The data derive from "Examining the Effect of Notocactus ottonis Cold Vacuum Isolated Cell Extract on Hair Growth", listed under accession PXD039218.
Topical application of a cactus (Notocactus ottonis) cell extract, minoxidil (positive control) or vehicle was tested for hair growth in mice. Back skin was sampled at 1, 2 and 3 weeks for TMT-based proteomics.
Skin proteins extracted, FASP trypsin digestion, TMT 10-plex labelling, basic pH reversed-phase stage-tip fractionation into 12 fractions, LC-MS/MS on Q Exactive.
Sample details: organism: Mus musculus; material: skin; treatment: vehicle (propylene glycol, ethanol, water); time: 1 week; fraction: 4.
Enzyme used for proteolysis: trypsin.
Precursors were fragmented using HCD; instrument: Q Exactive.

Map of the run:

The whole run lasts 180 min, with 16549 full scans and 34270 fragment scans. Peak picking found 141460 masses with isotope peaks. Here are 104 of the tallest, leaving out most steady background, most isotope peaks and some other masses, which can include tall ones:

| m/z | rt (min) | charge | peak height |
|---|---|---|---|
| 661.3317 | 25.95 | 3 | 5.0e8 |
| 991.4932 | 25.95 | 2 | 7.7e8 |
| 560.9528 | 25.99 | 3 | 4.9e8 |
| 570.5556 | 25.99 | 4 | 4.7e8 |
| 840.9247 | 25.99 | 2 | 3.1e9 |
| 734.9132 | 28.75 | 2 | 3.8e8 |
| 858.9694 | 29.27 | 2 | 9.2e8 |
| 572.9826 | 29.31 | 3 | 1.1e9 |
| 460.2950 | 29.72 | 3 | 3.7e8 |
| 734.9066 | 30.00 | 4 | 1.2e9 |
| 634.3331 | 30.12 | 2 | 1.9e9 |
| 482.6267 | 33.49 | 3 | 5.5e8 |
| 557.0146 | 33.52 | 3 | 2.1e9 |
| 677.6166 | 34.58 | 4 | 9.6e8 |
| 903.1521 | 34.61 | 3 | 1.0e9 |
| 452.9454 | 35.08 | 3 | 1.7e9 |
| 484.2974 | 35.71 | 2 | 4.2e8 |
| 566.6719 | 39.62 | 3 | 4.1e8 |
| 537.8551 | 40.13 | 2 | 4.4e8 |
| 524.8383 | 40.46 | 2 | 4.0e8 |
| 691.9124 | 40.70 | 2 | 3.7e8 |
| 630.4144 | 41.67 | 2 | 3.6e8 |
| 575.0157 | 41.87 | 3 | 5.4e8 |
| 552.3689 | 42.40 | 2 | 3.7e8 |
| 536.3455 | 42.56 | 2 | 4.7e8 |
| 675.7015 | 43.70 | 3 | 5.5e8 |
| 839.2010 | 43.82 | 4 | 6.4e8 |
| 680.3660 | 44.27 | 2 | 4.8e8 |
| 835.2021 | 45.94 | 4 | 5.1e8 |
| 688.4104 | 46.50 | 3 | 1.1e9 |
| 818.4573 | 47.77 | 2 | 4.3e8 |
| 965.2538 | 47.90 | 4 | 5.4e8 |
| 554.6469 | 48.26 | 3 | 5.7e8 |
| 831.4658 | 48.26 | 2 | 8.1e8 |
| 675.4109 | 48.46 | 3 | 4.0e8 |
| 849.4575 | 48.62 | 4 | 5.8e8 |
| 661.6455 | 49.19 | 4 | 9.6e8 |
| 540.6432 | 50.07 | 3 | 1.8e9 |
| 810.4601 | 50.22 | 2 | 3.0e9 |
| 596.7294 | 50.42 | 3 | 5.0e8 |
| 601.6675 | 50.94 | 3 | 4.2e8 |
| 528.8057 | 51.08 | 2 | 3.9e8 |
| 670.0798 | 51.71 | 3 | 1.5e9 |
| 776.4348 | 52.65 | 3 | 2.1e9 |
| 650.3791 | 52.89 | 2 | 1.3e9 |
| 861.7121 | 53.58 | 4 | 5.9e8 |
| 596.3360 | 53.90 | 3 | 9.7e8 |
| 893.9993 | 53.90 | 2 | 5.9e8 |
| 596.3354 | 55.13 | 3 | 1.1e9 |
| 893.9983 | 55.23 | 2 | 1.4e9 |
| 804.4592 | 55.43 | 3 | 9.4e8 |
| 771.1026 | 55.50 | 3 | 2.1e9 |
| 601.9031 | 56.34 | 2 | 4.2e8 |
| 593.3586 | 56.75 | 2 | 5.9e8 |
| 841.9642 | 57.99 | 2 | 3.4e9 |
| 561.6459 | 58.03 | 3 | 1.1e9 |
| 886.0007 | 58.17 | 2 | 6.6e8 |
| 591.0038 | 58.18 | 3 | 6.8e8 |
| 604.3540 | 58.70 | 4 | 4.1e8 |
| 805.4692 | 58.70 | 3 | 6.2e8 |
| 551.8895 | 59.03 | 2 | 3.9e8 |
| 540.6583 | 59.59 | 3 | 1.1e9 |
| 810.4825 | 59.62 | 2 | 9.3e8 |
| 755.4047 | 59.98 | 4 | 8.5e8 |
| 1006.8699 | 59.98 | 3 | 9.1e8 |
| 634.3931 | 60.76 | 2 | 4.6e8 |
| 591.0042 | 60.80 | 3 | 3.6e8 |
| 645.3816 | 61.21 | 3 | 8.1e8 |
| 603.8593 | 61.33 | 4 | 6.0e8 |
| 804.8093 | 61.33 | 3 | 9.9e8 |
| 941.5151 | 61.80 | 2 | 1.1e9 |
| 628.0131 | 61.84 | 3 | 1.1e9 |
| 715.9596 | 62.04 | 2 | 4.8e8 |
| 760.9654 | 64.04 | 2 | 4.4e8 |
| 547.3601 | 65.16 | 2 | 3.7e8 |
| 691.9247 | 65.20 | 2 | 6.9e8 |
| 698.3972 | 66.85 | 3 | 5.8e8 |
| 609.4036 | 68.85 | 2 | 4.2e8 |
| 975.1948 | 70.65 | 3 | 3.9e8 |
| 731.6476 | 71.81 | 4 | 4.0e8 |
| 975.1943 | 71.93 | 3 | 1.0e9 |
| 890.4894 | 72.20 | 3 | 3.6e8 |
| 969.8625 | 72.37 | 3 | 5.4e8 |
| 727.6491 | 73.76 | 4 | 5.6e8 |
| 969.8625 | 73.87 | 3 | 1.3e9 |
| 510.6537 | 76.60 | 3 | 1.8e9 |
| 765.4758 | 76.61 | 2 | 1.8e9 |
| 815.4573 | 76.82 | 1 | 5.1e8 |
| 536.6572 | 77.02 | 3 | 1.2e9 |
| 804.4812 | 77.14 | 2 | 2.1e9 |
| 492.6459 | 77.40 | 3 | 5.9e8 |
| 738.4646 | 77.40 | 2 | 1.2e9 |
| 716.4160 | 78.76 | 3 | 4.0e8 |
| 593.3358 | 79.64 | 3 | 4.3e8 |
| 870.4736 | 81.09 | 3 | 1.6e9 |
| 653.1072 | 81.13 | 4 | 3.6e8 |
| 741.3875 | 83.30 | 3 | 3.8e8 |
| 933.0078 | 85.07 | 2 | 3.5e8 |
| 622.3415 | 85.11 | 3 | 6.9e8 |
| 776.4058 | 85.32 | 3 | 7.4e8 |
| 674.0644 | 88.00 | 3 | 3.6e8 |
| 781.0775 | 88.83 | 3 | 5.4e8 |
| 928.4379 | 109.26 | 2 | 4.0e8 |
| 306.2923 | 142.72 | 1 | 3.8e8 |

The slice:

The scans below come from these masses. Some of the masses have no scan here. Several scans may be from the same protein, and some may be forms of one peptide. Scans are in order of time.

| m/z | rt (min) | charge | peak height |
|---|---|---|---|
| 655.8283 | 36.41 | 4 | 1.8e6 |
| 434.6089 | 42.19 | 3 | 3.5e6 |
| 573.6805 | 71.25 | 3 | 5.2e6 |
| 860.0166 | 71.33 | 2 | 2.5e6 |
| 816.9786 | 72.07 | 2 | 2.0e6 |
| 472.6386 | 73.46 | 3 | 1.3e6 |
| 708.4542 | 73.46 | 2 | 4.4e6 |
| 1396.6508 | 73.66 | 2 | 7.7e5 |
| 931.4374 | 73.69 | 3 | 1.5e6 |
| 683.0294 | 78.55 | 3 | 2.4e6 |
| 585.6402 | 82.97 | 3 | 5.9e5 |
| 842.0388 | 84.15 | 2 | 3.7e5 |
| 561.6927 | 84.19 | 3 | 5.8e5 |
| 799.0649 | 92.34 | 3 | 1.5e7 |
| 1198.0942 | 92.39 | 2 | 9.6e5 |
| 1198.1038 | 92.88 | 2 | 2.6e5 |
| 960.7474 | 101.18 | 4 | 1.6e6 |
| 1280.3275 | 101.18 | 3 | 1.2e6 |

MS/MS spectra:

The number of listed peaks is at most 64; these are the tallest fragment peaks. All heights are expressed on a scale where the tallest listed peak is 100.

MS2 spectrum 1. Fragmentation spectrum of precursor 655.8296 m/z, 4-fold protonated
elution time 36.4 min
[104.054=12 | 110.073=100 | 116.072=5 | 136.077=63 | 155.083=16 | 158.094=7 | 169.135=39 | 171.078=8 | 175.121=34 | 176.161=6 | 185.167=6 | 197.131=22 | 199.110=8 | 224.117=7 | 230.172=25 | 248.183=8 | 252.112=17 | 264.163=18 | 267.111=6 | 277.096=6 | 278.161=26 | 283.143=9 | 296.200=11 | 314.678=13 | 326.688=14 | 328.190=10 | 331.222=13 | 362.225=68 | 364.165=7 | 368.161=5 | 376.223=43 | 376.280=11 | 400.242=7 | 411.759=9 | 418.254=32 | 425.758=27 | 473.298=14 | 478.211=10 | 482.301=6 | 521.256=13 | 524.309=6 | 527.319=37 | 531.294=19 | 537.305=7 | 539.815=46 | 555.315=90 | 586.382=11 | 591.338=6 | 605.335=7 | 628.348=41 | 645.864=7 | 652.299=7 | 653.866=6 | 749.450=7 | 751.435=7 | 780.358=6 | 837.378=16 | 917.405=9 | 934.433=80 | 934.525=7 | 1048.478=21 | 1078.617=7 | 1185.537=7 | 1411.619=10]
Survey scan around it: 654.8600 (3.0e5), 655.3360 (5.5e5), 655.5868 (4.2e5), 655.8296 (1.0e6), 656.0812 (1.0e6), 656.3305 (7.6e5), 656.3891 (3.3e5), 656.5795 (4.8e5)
Interpretation: [+229.1629]-TSHPVVIDMPEHNPGQMGGTMR
Confidence: firm
Protein: CTP synthase 1 (Ctps1, P70698, Mus musculus)
Fragment ions:
Imm-M: 104.05
Imm-H: 110.07
internal PG: 155.08
y1-NH3+: 158.09
internal PV-CO: 169.14
y1+: 175.12
internal PV: 197.13
internal HN-CO: 224.12
tag ion: 230.17
internal HN: 252.11
internal EH: 267.11
b3++: 278.16
internal PGQ: 283.14
internal PVV: 296.20
b4++: 326.69
internal VID: 328.19
b1+: 331.22
internal PEH: 364.17
b5++: 376.22
b2-H2O+: 400.24
b2+: 418.25
b6++: 425.76
b7-H2O++: 473.30
internal PEHN: 478.21
b7++: 482.30
y5+: 521.26
a3+: 527.32
b3-H2O+: 537.31
b8++: 539.82
b3+: 555.32
b9++: 605.34
y6+: 652.30
b10++: 653.87
b5+: 751.44
y7+: 780.36
y8+: 837.38
y9-NH3+: 917.41
y9+: 934.43
y10+: 1048.48
b8+: 1078.62
y11+: 1185.54

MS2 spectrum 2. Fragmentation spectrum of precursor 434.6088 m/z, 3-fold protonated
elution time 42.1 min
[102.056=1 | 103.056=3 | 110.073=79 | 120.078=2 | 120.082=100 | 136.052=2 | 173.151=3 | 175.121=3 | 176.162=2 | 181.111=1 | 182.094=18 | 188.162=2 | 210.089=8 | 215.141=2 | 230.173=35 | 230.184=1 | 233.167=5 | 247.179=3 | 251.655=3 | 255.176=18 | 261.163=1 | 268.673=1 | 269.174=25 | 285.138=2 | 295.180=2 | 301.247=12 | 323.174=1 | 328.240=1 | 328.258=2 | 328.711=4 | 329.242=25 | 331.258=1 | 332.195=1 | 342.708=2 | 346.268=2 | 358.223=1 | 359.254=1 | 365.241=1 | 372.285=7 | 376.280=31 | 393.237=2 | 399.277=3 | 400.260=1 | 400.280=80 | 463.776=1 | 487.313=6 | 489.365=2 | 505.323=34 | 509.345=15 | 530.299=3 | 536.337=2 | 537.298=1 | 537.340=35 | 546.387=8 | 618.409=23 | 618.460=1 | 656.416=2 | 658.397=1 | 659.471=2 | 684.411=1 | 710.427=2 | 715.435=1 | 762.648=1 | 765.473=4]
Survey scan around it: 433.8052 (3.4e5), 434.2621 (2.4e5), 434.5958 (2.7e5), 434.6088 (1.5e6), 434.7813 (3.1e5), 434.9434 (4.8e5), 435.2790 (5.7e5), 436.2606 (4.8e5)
Interpretation: [+229.1629]-VAHFLEK[+229.1629]
Confidence: firm
Protein: Coatomer subunit beta' (Copb2, O55029, Mus musculus)
Fragment ions:
Imm-E: 102.06
Imm-H: 110.07
Imm-F: 120.08
tag ion: 230.17
internal FL-CO: 233.17
internal FL: 261.16
b3++: 269.17
internal HF: 285.14
a1+: 301.25
b1+: 329.24
b4++: 342.71
y1-NH3+: 359.25
a2+: 372.29
y1+: 376.28
b2+: 400.28
b6++: 463.78
y2-H2O+: 487.31
y2+: 505.32
a3+: 509.35
b3+: 537.34
y3+: 618.41
a4+: 656.42
b4+: 684.41
y4+: 765.47

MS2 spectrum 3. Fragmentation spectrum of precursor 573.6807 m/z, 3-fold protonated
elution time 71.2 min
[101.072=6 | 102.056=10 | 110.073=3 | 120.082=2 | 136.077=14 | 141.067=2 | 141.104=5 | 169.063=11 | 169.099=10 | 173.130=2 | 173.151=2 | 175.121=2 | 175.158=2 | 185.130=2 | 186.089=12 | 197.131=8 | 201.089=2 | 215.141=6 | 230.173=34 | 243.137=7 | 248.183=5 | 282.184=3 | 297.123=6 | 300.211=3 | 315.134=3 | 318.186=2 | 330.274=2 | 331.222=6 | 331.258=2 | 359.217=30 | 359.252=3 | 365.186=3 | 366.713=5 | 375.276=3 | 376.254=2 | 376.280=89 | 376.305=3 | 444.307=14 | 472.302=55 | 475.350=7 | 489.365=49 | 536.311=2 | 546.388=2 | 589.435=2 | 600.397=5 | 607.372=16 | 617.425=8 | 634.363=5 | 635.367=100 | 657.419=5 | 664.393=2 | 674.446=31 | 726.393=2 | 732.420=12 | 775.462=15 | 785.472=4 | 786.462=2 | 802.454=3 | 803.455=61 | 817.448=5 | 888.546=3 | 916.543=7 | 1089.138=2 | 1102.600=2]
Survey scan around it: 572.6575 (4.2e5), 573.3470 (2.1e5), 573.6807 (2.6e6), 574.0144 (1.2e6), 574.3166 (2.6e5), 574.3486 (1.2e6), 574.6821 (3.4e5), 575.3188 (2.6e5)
Interpretation: [+229.1629]-ELYPALEGQLK[+229.1629]
Confidence: firm
Protein: UDP-glucose:glycoprotein glucosyltransferase 1 (Uggt1, Q6P5E4, Mus musculus)
Fragment ions:
Imm-Q: 101.07
Imm-E: 102.06
Imm-Y: 136.08
internal PA-CO: 141.10
internal PA: 169.10
internal AL: 185.13
internal GQ: 186.09
internal LE-CO: 215.14
tag ion: 230.17
internal LE: 243.14
internal PAL: 282.18
internal EGQ-H2O: 297.12
internal EGQ: 315.13
a1+: 331.22
b1+: 359.22
y1-NH3+: 359.25
y1+: 376.28
a2+: 444.31
b2+: 472.30
y2+: 489.37
y3-NH3+: 600.40
a3+: 607.37
y3+: 617.43
b3+: 635.37
y4-NH3+: 657.42
y4+: 674.45
b4+: 732.42
a5+: 775.46
y5-H2O+: 785.47
y5-NH3+: 786.46
b5+: 803.46
a6+: 888.55
b6+: 916.54
b8+: 1102.60

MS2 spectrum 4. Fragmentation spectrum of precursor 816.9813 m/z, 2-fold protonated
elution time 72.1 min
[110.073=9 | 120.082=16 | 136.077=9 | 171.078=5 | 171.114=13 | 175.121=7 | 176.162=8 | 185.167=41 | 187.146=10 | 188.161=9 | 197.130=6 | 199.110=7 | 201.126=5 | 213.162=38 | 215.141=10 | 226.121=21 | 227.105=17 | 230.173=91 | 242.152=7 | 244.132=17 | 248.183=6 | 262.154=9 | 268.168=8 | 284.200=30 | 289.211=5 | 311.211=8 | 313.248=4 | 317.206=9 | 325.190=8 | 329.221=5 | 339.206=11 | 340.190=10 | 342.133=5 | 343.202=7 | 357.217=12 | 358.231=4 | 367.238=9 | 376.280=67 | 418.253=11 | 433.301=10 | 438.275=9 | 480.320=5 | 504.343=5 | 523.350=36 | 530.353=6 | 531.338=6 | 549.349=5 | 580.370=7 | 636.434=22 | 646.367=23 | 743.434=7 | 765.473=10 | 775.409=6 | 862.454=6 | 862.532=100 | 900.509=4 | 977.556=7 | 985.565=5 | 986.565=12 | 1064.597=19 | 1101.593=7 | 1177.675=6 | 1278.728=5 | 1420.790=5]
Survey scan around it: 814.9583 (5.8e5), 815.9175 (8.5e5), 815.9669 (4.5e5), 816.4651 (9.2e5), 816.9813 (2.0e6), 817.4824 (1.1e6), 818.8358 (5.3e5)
Interpretation: IVAATLSDPELFK[+229.1629]
Confidence: firm
Protein: Aspartate aminotransferase, cytoplasmic (Got1, P05201, Mus musculus)
Fragment ions:
Imm-F: 120.08
internal VA: 171.11
a2+: 185.17
internal TL-CO: 187.15
internal TL-H2O: 197.13
internal PE-CO: 199.11
internal LS: 201.13
b2+: 213.16
internal TL: 215.14
internal AAT-H2O: 226.12
internal PE: 227.11
tag ion: 230.17
internal VAA: 242.15
internal AAT: 244.13
b3+: 284.20
internal PEL: 340.19
internal DPE: 342.13
internal VAAT: 343.20
internal AATL: 357.22
y1+: 376.28
b5-H2O+: 438.28
y2+: 523.35
y3+: 636.43
y4+: 765.47
y5+: 862.53
y6+: 977.56
y7+: 1064.60
y8+: 1177.68
y9+: 1278.73
y11+: 1420.79

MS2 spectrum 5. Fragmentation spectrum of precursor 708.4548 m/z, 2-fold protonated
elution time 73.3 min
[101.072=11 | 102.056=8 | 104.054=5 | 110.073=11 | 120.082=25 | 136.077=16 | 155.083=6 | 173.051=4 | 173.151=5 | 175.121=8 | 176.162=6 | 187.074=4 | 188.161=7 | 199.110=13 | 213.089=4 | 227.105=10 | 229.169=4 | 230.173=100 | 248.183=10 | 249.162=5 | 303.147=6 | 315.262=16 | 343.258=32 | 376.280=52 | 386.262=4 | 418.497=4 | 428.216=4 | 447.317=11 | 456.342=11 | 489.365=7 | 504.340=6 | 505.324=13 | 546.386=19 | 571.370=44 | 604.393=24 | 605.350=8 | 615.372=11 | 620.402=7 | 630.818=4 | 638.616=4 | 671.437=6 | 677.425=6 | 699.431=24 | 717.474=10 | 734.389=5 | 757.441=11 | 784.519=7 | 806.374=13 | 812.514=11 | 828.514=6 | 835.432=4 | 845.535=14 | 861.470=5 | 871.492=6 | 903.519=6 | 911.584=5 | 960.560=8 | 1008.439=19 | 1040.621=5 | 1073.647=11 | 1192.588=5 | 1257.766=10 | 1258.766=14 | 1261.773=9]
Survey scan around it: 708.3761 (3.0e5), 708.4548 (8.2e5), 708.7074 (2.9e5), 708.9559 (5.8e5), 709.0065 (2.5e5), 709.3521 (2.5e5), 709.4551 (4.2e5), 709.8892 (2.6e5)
Interpretation: [+229.1629]-LLDQIVEK[+229.1629]
Confidence: firm
Protein: Far upstream element-binding protein 1 (Fubp1, Q91WJ8, Mus musculus)
Fragment ions:
Imm-Q: 101.07
Imm-E: 102.06
tag ion: 230.17
a1+: 315.26
b1+: 343.26
y1+: 376.28
b2+: 456.34
y2+: 505.32
b3+: 571.37
y3+: 604.39
a4+: 671.44
b4+: 699.43
y4+: 717.47
a5+: 784.52
b5+: 812.51
y5-NH3+: 828.51
y5+: 845.54
b6+: 911.58
y6+: 960.56
b7+: 1040.62
y7+: 1073.65

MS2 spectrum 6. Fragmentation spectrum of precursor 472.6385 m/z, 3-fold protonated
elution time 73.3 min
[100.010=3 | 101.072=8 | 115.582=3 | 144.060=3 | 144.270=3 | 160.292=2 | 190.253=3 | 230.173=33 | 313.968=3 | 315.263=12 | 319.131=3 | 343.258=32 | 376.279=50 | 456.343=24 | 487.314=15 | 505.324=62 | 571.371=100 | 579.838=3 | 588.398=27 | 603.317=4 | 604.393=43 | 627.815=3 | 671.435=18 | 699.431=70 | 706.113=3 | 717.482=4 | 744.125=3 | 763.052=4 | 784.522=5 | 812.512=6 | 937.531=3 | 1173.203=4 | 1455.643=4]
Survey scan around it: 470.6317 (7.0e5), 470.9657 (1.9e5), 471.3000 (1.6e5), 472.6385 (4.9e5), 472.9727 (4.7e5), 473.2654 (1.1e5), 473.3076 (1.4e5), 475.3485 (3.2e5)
The same neutral mass as scan 5, in a different charge state and at about the same time. The peaks in common include scan 5's b2+, b3+, b4+, b5+, y1+, y2+, y3+ and y4+.
Interpretation: [+229.1629]-LLDQIVEK[+229.1629]
Confidence: firm
Protein: Far upstream element-binding protein 1 (Fubp1, Q91WJ8, Mus musculus)
Fragment ions:
Imm-Q: 101.07
tag ion: 230.17
a1+: 315.26
b1+: 343.26
y1+: 376.28
b2+: 456.34
y2-H2O+: 487.31
y2+: 505.32
b3+: 571.37
y3+: 604.39
a4+: 671.44
b4+: 699.43
y4+: 717.48
a5+: 784.52
b5+: 812.51

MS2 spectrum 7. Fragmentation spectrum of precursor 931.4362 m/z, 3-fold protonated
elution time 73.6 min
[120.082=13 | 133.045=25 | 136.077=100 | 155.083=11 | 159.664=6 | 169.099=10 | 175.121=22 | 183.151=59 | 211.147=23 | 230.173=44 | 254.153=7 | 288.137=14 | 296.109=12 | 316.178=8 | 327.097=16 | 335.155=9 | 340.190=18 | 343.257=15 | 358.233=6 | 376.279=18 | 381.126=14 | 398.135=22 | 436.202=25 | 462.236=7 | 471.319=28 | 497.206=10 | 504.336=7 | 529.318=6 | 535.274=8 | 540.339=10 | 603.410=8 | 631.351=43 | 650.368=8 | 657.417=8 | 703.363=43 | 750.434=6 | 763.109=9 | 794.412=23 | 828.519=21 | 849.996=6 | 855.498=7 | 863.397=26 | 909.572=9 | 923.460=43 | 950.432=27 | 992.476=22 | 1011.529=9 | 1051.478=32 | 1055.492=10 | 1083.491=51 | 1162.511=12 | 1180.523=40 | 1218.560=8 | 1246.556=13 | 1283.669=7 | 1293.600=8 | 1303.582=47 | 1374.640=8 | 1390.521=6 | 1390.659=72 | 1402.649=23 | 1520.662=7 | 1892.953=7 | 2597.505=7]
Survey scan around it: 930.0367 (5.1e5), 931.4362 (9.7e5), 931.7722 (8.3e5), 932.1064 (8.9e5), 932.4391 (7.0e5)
Interpretation: [+229.1629]-LQC[+57.0215]YEC[+57.0215]YGVPIETSC[+57.0215]PAVTC[+57.0215]R
Confidence: firm
Protein: Lymphocyte antigen 6C1 (Ly6c1, P0CW02, Mus musculus) (or a close relative)
Fragment ions:
Imm-C(cam): 133.05
Imm-Y: 136.08
internal PA: 169.10
y1+: 175.12
internal PI-CO: 183.15
internal PI: 211.15
tag ion: 230.17
internal GVP: 254.15
y2+: 335.16
internal PIE: 340.19
b1+: 343.26
internal C[+57.0215]YG: 381.13
y3+: 436.20
b2+: 471.32
y4+: 535.27
b3+: 631.35
y6+: 703.36
b4+: 794.41
y7+: 863.40
b5+: 923.46
y8+: 950.43
y9+: 1051.48
a6+: 1055.49
b6+: 1083.49
y10-H2O+: 1162.51
y10+: 1180.52
a7+: 1218.56
b7+: 1246.56
y11+: 1293.60
b8+: 1303.58
y12+: 1390.66
b9+: 1402.65

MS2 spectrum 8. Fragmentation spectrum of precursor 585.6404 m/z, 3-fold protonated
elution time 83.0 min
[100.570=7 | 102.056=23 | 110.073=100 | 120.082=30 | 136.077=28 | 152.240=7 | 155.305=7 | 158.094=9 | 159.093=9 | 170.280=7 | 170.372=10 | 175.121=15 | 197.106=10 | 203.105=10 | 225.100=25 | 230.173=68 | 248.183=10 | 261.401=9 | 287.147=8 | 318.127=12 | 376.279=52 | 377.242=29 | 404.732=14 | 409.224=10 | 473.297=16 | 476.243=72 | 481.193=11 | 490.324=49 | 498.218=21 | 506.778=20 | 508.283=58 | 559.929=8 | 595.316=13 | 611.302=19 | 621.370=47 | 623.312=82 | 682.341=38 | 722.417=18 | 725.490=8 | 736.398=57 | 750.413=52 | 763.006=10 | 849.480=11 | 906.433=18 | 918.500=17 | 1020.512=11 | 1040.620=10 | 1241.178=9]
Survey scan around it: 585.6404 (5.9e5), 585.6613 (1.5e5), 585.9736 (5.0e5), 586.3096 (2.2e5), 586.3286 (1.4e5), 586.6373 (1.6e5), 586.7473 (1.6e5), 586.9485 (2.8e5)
Interpretation: [+229.1629]-MDFILSHALYC[+57.0215]R
Confidence: firm
Protein: UDP-glucose:glycoprotein glucosyltransferase 1 (Uggt1, Q6P5E4, Mus musculus)
Fragment ions:
Imm-H: 110.07
Imm-F: 120.08
Imm-Y: 136.08
y1-NH3+: 158.09
y1+: 175.12
internal SH-CO: 197.11
internal SH: 225.10
tag ion: 230.17
y2-NH3+: 318.13
internal LSHA: 409.22
b2+: 476.24
y3-NH3+: 481.19
y3+: 498.22
a3+: 595.32
y4+: 611.30
b3+: 623.31
y5+: 682.34
b4+: 736.40
b5+: 849.48
y7+: 906.43
b6-H2O+: 918.50

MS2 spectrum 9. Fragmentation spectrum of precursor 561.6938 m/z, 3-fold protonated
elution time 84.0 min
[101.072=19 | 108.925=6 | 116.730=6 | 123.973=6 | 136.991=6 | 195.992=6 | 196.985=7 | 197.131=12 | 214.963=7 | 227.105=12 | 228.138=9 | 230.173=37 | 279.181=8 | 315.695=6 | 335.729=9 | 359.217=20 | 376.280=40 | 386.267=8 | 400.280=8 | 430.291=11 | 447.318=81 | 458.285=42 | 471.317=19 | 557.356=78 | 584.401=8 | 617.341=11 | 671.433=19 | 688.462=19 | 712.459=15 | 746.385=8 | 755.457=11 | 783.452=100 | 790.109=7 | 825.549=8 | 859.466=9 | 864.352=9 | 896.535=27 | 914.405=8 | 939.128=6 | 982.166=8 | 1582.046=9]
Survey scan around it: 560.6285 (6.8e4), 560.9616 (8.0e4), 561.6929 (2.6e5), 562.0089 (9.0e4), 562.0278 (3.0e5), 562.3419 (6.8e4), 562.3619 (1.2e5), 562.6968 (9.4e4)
Interpretation: [+229.1629]-EVVPELVQLAK[+229.1629]
Confidence: firm
Protein: Protein unc-45 homolog B (Unc45b, Q8CGY6, Mus musculus)
Fragment ions:
Imm-Q: 101.07
internal VP: 197.13
internal PE: 227.11
internal VQ: 228.14
tag ion: 230.17
b1+: 359.22
y1+: 376.28
a2+: 430.29
y2+: 447.32
b2+: 458.29
b3+: 557.36
y4-NH3+: 671.43
y4+: 688.46
a5+: 755.46
b5+: 783.45
b6+: 896.54

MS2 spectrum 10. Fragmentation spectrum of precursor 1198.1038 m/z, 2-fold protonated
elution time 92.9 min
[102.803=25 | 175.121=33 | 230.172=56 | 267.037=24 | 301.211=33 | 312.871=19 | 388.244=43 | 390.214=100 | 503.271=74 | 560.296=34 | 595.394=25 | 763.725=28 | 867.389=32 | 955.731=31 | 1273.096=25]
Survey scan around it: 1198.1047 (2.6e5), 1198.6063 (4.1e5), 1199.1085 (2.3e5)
Interpretation: [+229.1629]-ASDGFC[+57.0215]IAQNIELIEDSQR
Confidence: good
Protein: Lymphocyte antigen 6C1 (Ly6c1, P0CW02, Mus musculus) (or a close relative)
Fragment ions:
y1+: 175.12
tag ion: 230.17
b1+: 301.21
b2+: 388.24
y3+: 390.21
b3+: 503.27
b4+: 560.30
b6+: 867.39

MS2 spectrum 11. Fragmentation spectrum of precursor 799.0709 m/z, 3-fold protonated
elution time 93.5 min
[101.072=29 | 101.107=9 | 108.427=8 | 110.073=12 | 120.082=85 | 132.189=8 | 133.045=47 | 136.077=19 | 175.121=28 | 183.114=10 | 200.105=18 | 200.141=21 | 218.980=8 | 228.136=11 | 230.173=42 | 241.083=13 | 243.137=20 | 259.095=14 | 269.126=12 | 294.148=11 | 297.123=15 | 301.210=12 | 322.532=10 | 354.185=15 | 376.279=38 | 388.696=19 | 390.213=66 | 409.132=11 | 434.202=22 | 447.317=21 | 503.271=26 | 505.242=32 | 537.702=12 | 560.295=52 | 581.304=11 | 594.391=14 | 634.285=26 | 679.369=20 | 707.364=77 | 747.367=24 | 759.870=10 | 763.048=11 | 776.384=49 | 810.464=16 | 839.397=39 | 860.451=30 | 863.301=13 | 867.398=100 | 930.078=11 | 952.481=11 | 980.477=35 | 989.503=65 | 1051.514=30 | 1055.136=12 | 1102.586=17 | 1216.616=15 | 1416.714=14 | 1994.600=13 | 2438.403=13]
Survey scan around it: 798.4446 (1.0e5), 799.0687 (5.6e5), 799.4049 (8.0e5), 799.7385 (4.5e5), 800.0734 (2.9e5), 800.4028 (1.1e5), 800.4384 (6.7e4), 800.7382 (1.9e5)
Same neutral mass as scan 10, at another charge. Shared peaks include that scan's b1+, b3+, b4+, b6+, y1+ and y3+.
Interpretation: [+229.1629]-ASDGFC[+57.0215]IAQNIELIEDSQR
Confidence: firm
Protein: Lymphocyte antigen 6C1 (Ly6c1, P0CW02, Mus musculus) (or a close relative)
Fragment ions:
Imm-Q: 101.07
Imm-F: 120.08
Imm-C(cam): 133.05
y1+: 175.12
internal AQ: 200.11
internal NI-CO: 200.14
internal NI: 228.14
tag ion: 230.17
internal IE: 243.14
b1+: 301.21
y3+: 390.21
b3+: 503.27
y4+: 505.24
b4+: 560.30
y5+: 634.29
a5+: 679.37
b5+: 707.36
y6+: 747.37
a6+: 839.40
y7+: 860.45
b6+: 867.40
a7+: 952.48
b7+: 980.48
y8+: 989.50
b8+: 1051.51
y9+: 1102.59
y10+: 1216.62

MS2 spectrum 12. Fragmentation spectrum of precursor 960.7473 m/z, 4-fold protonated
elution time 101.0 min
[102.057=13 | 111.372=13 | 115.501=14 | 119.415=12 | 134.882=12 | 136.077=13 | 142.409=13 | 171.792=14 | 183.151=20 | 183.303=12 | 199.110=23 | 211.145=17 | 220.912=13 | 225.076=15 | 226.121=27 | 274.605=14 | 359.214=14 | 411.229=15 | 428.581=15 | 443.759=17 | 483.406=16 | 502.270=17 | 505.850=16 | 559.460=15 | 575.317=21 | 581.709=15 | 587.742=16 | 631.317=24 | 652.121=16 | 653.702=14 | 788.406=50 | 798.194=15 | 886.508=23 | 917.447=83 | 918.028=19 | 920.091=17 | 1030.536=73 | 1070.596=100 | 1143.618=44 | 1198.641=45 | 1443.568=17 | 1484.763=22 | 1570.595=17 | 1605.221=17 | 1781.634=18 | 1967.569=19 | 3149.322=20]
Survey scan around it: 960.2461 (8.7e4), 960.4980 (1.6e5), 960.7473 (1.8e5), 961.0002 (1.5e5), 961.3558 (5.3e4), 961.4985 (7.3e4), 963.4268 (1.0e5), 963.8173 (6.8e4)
Interpretation: [+229.1629]-EGSLGDELLPLGYAEPEPQEGASAGAPSPTLELASR with an M+2 precursor
Confidence: good
Protein: BTB/POZ domain-containing protein KCTD12 (Kctd12, Q6WVG3, Mus musculus)
Fragment ions:
Imm-E: 102.06
Imm-Y: 136.08
internal LP-CO: 183.15
internal PT: 199.11
internal LP: 211.15
internal PQ: 226.12
b1+: 359.21
y8++: 443.76
internal PLGYA: 502.27
y5+: 575.32
internal PLGYAE: 631.32
b6+: 788.41
y8+: 886.51
b7+: 917.45
b8+: 1030.54
y10+: 1070.60
b9+: 1143.62
y12+: 1198.64
y16+: 1484.76

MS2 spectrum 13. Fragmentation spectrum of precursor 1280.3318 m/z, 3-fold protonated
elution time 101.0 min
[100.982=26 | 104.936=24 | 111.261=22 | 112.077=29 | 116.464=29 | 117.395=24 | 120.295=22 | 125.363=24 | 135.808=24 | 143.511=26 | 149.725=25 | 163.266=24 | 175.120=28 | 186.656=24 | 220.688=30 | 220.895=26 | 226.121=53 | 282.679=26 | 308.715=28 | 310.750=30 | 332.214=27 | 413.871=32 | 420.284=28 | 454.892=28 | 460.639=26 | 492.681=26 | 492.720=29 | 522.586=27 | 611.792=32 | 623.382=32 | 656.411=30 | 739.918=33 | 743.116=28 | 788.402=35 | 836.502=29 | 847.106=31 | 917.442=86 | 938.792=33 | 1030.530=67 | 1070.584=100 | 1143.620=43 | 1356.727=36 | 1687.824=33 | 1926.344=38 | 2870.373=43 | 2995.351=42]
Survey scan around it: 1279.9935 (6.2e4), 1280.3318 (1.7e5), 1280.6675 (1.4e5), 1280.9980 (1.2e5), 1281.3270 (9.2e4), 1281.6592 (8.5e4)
Interpretation: [+229.1629]-EGSLGDELLPLGYAEPEPQEGASAGAPSPTLELASR with an M+1 precursor
Confidence: tentative
Protein: BTB/POZ domain-containing protein KCTD12 (Kctd12, Q6WVG3, Mus musculus), if the peptide is right
Fragment ions:
y1+: 175.12
internal GAP: 226.12
b6+: 788.40
b7+: 917.44
b8+: 1030.53
y10+: 1070.58
b9+: 1143.62
y14+: 1356.73

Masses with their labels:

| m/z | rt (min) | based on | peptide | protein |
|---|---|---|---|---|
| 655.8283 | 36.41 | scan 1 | [+229.1629]-TSHPVVIDMPEHNPGQMGGTMR | Ctps1 |
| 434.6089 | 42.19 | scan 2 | [+229.1629]-VAHFLEK[+229.1629] | Copb2 |
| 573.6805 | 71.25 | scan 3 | [+229.1629]-ELYPALEGQLK[+229.1629] | Uggt1 |
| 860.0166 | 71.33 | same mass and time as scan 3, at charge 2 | [+229.1629]-ELYPALEGQLK[+229.1629] | Uggt1 |
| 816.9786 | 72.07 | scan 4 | IVAATLSDPELFK[+229.1629] | Got1 |
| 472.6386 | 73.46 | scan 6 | [+229.1629]-LLDQIVEK[+229.1629] | Fubp1 |
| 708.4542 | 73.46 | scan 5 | [+229.1629]-LLDQIVEK[+229.1629] | Fubp1 |
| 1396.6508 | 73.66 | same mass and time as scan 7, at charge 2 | [+229.1629]-LQC[+57.0215]YEC[+57.0215]YGVPIETSC[+57.0215]PAVTC[+57.0215]R | Ly6c1 (or a close relative) |
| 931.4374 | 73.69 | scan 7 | [+229.1629]-LQC[+57.0215]YEC[+57.0215]YGVPIETSC[+57.0215]PAVTC[+57.0215]R | Ly6c1 (or a close relative) |
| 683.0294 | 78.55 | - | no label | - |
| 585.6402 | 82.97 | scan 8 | [+229.1629]-MDFILSHALYC[+57.0215]R | Uggt1 |
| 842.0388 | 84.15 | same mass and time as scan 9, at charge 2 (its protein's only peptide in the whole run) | [+229.1629]-EVVPELVQLAK[+229.1629] | Unc45b (rests on one peptide) |
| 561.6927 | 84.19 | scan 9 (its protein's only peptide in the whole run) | [+229.1629]-EVVPELVQLAK[+229.1629] | Unc45b (rests on one peptide) |
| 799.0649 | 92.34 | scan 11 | [+229.1629]-ASDGFC[+57.0215]IAQNIELIEDSQR | Ly6c1 (or a close relative) |
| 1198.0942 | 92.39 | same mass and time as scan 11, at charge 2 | [+229.1629]-ASDGFC[+57.0215]IAQNIELIEDSQR | Ly6c1 (or a close relative) |
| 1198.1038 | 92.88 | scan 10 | [+229.1629]-ASDGFC[+57.0215]IAQNIELIEDSQR | Ly6c1 (or a close relative) |
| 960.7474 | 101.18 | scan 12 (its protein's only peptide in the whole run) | [+229.1629]-EGSLGDELLPLGYAEPEPQEGASAGAPSPTLELASR with an M+2 precursor | Kctd12 (rests on one peptide) |
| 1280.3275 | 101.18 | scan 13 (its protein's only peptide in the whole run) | [+229.1629]-EGSLGDELLPLGYAEPEPQEGASAGAPSPTLELASR with an M+1 precursor (uncertain) | Kctd12, if the peptide is right (rests on one peptide) |

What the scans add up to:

- Scans 3 and 8: 2 peptides of UDP-glucose:glycoprotein glucosyltransferase 1 (Uggt1, Q6P5E4, Mus musculus). These scans cover residues 292-302 and 870-881 of its 1551 residues.
- Scans 7, 10 and 11: 2 peptides of Lymphocyte antigen 6C1 (Ly6c1, P0CW02, Mus musculus). These scans cover residues 27-66 of its 131 residues. Each could also come from a close relative.